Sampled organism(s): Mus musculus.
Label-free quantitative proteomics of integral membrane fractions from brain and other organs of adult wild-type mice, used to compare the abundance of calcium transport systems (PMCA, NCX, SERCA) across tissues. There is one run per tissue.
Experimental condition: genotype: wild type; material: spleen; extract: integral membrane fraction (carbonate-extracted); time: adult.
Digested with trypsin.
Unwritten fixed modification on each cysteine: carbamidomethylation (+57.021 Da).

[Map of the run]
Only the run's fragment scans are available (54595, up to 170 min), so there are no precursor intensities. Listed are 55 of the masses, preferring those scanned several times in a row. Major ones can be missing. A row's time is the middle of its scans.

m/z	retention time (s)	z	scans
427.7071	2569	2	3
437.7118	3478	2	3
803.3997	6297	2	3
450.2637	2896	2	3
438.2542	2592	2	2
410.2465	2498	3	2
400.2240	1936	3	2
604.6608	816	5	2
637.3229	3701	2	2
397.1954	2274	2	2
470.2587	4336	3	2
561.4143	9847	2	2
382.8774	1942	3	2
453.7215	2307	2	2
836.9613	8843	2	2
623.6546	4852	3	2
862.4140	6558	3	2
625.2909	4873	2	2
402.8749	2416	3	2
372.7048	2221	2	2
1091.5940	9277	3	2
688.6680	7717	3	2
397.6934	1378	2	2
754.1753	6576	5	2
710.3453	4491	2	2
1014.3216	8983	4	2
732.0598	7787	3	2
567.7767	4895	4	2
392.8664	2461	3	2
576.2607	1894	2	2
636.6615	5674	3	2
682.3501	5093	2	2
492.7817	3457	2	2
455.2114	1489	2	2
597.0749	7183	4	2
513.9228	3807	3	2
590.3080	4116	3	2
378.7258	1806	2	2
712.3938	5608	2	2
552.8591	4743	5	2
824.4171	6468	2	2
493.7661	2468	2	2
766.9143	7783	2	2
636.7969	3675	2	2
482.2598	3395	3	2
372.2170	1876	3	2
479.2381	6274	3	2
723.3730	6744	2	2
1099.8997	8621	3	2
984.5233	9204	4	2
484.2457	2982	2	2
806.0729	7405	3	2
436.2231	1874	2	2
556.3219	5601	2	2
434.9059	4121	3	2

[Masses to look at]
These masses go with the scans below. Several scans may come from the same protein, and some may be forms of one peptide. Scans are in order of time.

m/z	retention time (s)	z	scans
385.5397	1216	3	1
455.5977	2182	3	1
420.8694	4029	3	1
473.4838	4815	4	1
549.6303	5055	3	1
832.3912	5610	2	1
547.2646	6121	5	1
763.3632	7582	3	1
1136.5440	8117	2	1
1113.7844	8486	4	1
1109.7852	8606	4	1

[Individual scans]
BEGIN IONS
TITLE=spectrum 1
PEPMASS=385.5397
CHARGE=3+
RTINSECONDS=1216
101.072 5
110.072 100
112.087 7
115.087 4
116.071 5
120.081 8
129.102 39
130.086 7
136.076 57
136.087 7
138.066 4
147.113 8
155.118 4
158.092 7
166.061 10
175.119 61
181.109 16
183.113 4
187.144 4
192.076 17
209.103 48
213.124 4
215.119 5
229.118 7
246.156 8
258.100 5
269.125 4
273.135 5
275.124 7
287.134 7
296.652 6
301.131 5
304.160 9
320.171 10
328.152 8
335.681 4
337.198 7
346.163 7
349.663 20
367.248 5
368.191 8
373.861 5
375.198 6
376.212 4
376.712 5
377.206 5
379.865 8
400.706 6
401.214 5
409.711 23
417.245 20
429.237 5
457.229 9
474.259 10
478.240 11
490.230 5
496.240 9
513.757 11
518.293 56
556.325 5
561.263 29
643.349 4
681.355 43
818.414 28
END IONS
Peak assignments:
Imm-H	110.07
y1+	175.12
Imm-Y	136.08
y4+	518.29
internal-AH	209.10
y5+	681.36
y6+	818.41
y6++	409.71
y3+	417.25
internal-AH-CO	181.11
y7++	478.24
y8++	513.76
b4+	474.26
b3-NH3+	320.17
y2+	304.16
b4-NH3+	457.23
prec-NH3+++	379.87
y1-NH3+	158.09
b4-NH3++	229.12
y2-NH3+	287.13
Imm-R-NH3	112.09
internal-HH	275.12
internal-AHH	346.16
b3+	337.20
y6-H2O++	400.71
internal-HY-CO	273.14
internal-HY	301.13
b2-NH3+	183.11
Best candidate: KAHHYTIER (very strong, 99%)
From: Tyrosine-protein kinase SYK (Syk, P48025)

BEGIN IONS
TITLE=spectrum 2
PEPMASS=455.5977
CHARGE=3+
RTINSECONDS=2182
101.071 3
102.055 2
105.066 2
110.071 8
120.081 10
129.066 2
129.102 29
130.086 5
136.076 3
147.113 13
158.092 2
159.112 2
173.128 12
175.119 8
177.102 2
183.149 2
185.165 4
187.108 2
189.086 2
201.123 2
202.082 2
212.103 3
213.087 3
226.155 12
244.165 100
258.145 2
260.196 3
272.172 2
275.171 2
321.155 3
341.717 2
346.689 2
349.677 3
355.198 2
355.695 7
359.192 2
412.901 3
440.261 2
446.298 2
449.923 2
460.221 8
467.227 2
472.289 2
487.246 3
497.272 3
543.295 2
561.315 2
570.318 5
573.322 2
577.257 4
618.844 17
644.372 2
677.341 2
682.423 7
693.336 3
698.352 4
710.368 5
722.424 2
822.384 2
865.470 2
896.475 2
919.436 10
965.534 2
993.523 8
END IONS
Peak assignments:
y2+	244.17
y1-H2O+	129.10
y11++	618.84
y1+	147.11
b2+	226.16
Imm-F	120.08
y1-NH3+	130.09
y10++	570.32
y11+++	412.90
Imm-Q	101.07
b10++	561.32
prec-NH3+++	449.92
y7+	722.42
y3-NH3+	355.20
Best candidate: KPFNRPPGVQPK (strong, 90%)
From: Tyrosine-protein kinase SYK (Syk, P48025)

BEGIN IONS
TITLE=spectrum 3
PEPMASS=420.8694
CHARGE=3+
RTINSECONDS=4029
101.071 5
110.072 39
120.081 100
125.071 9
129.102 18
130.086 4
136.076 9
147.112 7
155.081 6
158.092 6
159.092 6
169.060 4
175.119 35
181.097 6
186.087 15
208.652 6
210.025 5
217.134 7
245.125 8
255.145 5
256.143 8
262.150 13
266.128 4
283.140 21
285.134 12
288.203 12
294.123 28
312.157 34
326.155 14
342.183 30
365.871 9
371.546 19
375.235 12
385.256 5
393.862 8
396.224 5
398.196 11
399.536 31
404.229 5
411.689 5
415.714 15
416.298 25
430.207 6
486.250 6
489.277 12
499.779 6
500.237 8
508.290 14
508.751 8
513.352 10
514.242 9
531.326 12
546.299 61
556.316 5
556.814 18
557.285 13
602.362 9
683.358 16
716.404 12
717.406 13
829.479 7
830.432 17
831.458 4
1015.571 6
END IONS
Peak assignments:
Imm-F	120.08
y5+	546.30
Imm-H	110.07
y1+	175.12
prec-CH4SO+++	399.54
y6++	342.18
y7+	830.43
y6+	683.36
y7++	415.71
y2+	262.15
y9++	557.29
internal-FH	285.13
y4+	489.28
y3+	375.24
b4-CH4SO+	514.24
y8++	508.75
y2-NH3+	245.13
y1-NH3+	158.09
Imm-W	159.09
b2-CH4SO+	181.10
Best candidate: M(ox)PWFHGNISR (very strong, 99%)
From: Tyrosine-protein kinase SYK (Syk, P48025)

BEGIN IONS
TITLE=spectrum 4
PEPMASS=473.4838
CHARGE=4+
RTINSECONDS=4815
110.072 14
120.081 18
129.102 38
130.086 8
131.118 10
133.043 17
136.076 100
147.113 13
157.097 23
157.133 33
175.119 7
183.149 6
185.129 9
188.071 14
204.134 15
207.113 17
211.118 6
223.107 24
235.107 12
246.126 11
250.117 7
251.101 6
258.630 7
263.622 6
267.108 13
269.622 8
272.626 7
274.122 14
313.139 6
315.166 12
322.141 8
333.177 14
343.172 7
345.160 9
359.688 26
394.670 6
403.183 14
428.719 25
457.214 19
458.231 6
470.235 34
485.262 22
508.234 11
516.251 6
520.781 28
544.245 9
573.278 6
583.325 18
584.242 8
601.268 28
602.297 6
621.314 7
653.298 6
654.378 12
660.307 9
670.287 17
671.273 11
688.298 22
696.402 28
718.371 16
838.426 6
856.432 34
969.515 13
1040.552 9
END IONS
Peak assignments:
Imm-Y	136.08
y1-H2O+	129.10
y7+	856.43
y4+	470.24
internal-AL-CO	157.13
y9++	520.78
b6+	601.27
y6+	696.40
y7++	428.72
internal-SY-CO	223.11
y8++	485.26
b7+	688.30
b4+	457.21
internal-YA-CO	207.11
b7-H2O+	670.29
Imm-C(cam)	133.04
y2+	204.13
y3+	333.18
internal-LC	274.12
Imm-H	110.07
y8+	969.52
y1+	147.11
internal-HE	267.11
internal-YA	235.11
y3-H2O+	315.17
b7-NH3+	671.27
internal-LC-CO	246.13
b5+	544.25
internal-ALC	345.16
internal-AL	185.13
a7+	660.31
y9+	1040.55
y1-NH3+	130.09
b6-NH3+	584.24
internal-SYA	322.14
b5++	272.63
b3+	343.17
b5-H2O++	263.62
a5+	516.25
internal-SY	251.10
b2-NH3+	211.12
y7-H2O+	838.43
Best candidate: ARDNSGSYALCLLHEGK (very strong, 99%)
From: Tyrosine-protein kinase SYK (Syk, P48025)

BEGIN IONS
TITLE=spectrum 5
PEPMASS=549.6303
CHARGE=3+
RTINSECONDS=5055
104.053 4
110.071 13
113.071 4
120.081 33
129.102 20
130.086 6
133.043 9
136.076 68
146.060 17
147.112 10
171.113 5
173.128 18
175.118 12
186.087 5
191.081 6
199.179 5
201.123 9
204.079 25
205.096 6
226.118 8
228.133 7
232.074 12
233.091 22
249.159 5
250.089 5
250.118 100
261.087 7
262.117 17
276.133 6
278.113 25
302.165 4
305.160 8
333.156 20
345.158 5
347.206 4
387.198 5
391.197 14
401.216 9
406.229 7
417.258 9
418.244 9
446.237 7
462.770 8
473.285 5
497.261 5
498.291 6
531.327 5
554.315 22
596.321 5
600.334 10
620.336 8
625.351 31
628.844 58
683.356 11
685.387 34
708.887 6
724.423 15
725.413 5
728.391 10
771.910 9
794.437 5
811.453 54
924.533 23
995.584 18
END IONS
Peak assignments:
a2+	250.12
Imm-Y	136.08
y12++	628.84
y7+	811.45
y13++	685.39
Imm-F	120.08
y5+	625.35
b2+	278.11
y8+	924.53
y4+	554.32
y1-H2O+	129.10
internal-GGFA	333.16
internal-LS-CO	173.13
internal-GGF	262.12
y6+	724.42
b3+	391.20
Imm-H	110.07
y1+	147.11
y11++	600.33
internal-LS	201.12
y3+	417.26
y8++	462.77
y12-NH3++	620.34
internal-LGG	228.13
y7++	406.23
b2-NH3+	261.09
internal-GFA	276.13
y9++	498.29
internal-GF	205.10
y1-NH3+	130.09
internal-LG	171.11
Best candidate: NYLGGFALSVAHNRK (very strong, 99%)
From: Tyrosine-protein kinase SYK (Syk, P48025)

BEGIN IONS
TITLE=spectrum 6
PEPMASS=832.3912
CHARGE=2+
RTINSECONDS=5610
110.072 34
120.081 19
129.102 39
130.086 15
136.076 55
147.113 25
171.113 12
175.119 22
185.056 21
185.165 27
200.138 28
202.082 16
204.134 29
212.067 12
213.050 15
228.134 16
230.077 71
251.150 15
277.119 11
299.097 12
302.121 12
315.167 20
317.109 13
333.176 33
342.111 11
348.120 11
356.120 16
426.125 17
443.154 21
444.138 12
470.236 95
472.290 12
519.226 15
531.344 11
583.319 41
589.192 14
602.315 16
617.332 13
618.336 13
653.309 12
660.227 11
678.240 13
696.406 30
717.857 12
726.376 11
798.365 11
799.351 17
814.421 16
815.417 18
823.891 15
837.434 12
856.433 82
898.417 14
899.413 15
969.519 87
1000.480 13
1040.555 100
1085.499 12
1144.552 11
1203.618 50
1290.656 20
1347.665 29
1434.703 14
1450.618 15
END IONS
Against scan 4, the neutral mass is about 227.14 Da lighter. Shared peaks include scan 4's y1+, y2+, y3+, y4+, y6+, y7+, y8+ and y9+. Moved by the same mass: scan 4's b4+ to 230.08 (b2+ here), b5+ to 317.11 (b3+ here).
Peak assignments:
y9+	1040.56
y4+	470.24
y8+	969.52
y7+	856.43
b2+	230.08
Imm-Y	136.08
y10+	1203.62
y5+	583.32
y1-H2O+	129.10
Imm-H	110.07
y3+	333.18
y6+	696.41
y2+	204.13
y12+	1347.67
y1+	147.11
b5-H2O+	443.15
y11+	1290.66
y3-H2O+	315.17
b4-H2O+	356.12
a2+	202.08
y10++	602.32
internal-LH	251.15
b2-NH3+	213.05
y1-NH3+	130.09
y13+	1434.70
b3+	317.11
b7-NH3+	678.24
b5-NH3+	444.14
y13++	717.86
b2-H2O+	212.07
b3-H2O+	299.10
Best candidate: DNSGSYALCLLHEGK (very strong, 99%)
From: Tyrosine-protein kinase SYK (Syk, P48025)

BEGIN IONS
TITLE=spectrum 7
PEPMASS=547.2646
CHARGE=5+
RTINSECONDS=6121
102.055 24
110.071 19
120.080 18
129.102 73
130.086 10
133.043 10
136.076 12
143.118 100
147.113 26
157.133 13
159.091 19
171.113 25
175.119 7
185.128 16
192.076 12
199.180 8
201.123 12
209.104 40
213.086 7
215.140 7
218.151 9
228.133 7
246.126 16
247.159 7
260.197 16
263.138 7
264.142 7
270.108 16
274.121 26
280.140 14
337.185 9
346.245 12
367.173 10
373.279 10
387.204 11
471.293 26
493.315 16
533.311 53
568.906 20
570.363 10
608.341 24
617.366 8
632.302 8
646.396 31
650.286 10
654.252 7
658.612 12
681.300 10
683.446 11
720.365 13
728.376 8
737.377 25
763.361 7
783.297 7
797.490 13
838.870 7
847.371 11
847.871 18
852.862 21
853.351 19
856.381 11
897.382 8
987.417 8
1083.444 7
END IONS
Peak assignments:
y1-H2O+	129.10
y4+	533.31
b2+	209.10
y5+	646.40
y1+	147.11
Imm-E	102.06
b15++	852.86
b15+++	568.91
Imm-H	110.07
internal-PDG	270.11
y2+	260.20
b3+	280.14
b18+++	658.61
Imm-Y	136.08
internal-LIC	387.20
b4+	367.17
y1-NH3+	130.09
b7+	650.29
Imm-C(cam)	133.04
y3+	373.28
b18++	987.42
Best candidate: AHASPADLCHYHSQEPDGLICLLK (very strong, 99%)
From: Tyrosine-protein kinase SYK (Syk, P48025)
Probable co-eluting peptide: AVEEKIEWLESHQDADIEDFKAK/5 at m/z 546.87, with b2+ 171.11, y2+ 218.15, y3+ 346.25, y4+ 493.32, y5+ 608.34, y6+ 737.38

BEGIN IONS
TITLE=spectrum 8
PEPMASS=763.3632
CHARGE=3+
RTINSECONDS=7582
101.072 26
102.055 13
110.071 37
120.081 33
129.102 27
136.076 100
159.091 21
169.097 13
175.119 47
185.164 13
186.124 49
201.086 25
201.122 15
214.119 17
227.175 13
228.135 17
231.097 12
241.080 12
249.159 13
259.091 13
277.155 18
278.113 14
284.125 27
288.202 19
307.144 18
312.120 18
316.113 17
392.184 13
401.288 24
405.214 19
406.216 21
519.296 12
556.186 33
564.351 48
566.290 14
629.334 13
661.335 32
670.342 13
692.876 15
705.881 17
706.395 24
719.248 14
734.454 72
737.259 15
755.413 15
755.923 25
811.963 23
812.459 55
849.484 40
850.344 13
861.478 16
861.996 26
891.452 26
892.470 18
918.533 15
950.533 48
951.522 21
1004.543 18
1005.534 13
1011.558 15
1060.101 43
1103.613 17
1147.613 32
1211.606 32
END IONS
Peak assignments:
Imm-Y	136.08
y6+	734.45
y4+	564.35
y8+	950.53
y1+	175.12
y7+	849.48
b5-H2O+	556.19
y12-H2O++	661.34
y11+	1211.61
y11-CH4SO+	1147.61
Imm-Q	101.07
y3+	401.29
y2+	288.20
b3-H2O+	312.12
internal-AED	316.11
b6+	737.26
b6-H2O+	719.25
b7+	850.34
internal-DYL	392.18
y12++	670.34
b2+	259.09
a1+	102.06
a2+	231.10
b2-H2O+	241.08
Best candidate: EEAEDYLVQGGM(ox)TDGLYLLR (very strong, 99%)
From: Tyrosine-protein kinase SYK (Syk, P48025)

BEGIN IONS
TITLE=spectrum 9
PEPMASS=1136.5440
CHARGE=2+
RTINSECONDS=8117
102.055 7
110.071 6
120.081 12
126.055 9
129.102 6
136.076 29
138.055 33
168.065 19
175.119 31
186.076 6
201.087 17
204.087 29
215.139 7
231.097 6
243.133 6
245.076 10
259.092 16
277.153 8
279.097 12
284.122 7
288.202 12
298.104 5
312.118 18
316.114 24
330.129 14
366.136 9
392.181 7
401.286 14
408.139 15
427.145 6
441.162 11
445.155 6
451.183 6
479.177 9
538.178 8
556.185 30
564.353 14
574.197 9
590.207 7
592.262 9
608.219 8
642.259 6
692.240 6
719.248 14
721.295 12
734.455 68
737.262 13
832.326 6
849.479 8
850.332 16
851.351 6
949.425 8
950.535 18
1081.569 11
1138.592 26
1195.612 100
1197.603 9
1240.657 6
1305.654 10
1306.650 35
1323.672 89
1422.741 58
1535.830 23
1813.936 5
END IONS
Relative to scan 8, this peptide measures about 15.99 Da lighter. The peaks in common include that scan's b6+, y1+, y2+, y3+, y4+, y6+, y7+ and y8+. Moved by the same mass: that scan's y11+ to 1195.61.
Peak assignments:
y11+	1195.61
y12+	1323.67
y6+	734.46
y13+	1422.74
y12-NH3+	1306.65
y1+	175.12
b5-H2O+	556.19
Imm-Y	136.08
y10+	1138.59
internal-AED	316.11
y14+	1535.83
y8+	950.54
b3-H2O+	312.12
internal-EA	201.09
b2+	259.09
internal-EDY	408.14
b6-H2O+	719.25
y4+	564.35
b3+	330.13
y3+	401.29
b6+	737.26
internal-DY	279.10
y2+	288.20
y9+	1081.57
b4-H2O+	441.16
y12-H2O+	1305.65
internal-ED	245.08
internal-AEDY	479.18
b5+	574.20
y7+	849.48
internal-YL	277.15
internal-DYL	392.18
a1+	102.06
internal-EAED	445.16
a2+	231.10
internal-AED-H2O	298.10
Best candidate: EEAEDYLVQGGMTDGLYLLR (very strong, 99%)
From: Tyrosine-protein kinase SYK (Syk, P48025)

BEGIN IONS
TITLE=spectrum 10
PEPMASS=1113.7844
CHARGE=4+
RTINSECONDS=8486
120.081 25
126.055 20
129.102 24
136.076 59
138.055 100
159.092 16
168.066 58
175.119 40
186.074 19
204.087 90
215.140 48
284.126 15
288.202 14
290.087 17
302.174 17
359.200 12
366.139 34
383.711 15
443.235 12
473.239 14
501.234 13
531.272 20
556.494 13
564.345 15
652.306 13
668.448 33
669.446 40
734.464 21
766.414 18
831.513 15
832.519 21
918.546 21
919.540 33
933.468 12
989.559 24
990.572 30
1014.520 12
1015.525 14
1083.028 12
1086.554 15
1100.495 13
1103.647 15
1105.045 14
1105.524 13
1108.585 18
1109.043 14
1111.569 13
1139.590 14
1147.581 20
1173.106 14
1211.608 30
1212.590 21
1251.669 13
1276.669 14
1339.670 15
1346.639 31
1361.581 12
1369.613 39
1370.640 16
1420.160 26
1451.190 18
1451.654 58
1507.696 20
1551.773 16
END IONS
Relative to scan 8, the neutral mass is about 2164.04 Da heavier. Recurring here: scan 8's y1+, y2+, y4+, y6+ and y11+.
Peak assignments:
Imm-Y	136.08
y1+	175.12
b25++	1369.61
y11+	1211.61
Imm-F	120.08
y6+	734.46
b27++	1507.70
y12+	1339.67
y4+	564.35
y2+	288.20
b20++	1083.03
Best candidate: (ac)-AGSAVDSANHLTYFFGNITREEAEDYLVQGGM(ox)TDGLYLLR (weak, 60%)
From: Tyrosine-protein kinase SYK (Syk, P48025), if the peptide is right

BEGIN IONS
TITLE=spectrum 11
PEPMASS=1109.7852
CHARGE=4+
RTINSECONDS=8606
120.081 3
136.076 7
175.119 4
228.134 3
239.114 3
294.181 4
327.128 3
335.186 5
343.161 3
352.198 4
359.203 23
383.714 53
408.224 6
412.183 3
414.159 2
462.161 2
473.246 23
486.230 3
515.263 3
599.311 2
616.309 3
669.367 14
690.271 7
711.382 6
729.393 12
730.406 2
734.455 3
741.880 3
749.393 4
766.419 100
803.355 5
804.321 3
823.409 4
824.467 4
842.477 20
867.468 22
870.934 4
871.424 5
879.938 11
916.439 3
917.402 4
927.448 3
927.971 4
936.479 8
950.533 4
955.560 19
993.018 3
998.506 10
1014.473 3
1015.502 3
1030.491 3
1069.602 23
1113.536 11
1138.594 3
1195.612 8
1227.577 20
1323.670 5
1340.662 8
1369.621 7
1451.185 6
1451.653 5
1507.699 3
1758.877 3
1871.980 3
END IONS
Compared with scan 9, this peptide measures about 2164.04 Da heavier. Shared peaks include that scan's y1+, y6+, y8+, y10+, y11+ and y12+.
Peak assignments:
y18-H2O++	998.51
y11+	1195.61
Imm-Y	136.08
b25++	1369.62
y12+	1323.67
y1+	175.12
y8+	950.53
Imm-F	120.08
y10+	1138.59
b27++	1507.70
y6+	734.46
Best candidate: (ac)-AGSAVDSANHLTYFFGNITREEAEDYLVQGGMTDGLYLLR (weak, 60%)
From: Tyrosine-protein kinase SYK (Syk, P48025), if the peptide is right
Probable co-eluting peptide: THLYTLILNPDNSFEILVDQSVVNSGNLLNDMTPPVNPSR/4 at m/z 1110.07, with b2+ 239.11, b3+ 352.20, y3+ 359.20, y4+ 473.25, b4+ 515.26, b5+ 616.31, y6+ 669.37, b6+ 729.39, y7+ 766.42, b7+ 842.48, y8+ 867.47, b8+ 955.56, b9+ 1069.60, y10+ 1113.54, y11+ 1227.58, y12+ 1340.66, b15+ 1758.88

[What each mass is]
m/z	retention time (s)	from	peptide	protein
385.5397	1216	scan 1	KAHHYTIER	Syk
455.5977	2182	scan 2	KPFNRPPGVQPK	Syk
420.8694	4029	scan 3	M(ox)PWFHGNISR	Syk
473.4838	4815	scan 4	ARDNSGSYALCLLHEGK	Syk
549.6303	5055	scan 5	NYLGGFALSVAHNRK	Syk
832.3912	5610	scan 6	DNSGSYALCLLHEGK	Syk
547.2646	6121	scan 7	AHASPADLCHYHSQEPDGLICLLK	Syk
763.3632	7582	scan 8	EEAEDYLVQGGM(ox)TDGLYLLR	Syk
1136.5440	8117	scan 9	EEAEDYLVQGGMTDGLYLLR	Syk
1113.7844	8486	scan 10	(ac)-AGSAVDSANHLTYFFGNITREEAEDYLVQGGM(ox)TDGLYLLR (uncertain)	Syk, if the peptide is right
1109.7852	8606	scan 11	(ac)-AGSAVDSANHLTYFFGNITREEAEDYLVQGGMTDGLYLLR (uncertain)	Syk, if the peptide is right

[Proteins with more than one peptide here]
- Scans 1, 2, 3, 4, 5, 6, 7, 8 and 9: 8 peptides of Tyrosine-protein kinase SYK (Syk, P48025). These scans cover residues 22-41, 45-67, 80-115, 165-174 and 195-211 of its 629 residues. Scans 10 and 11 may belong here too.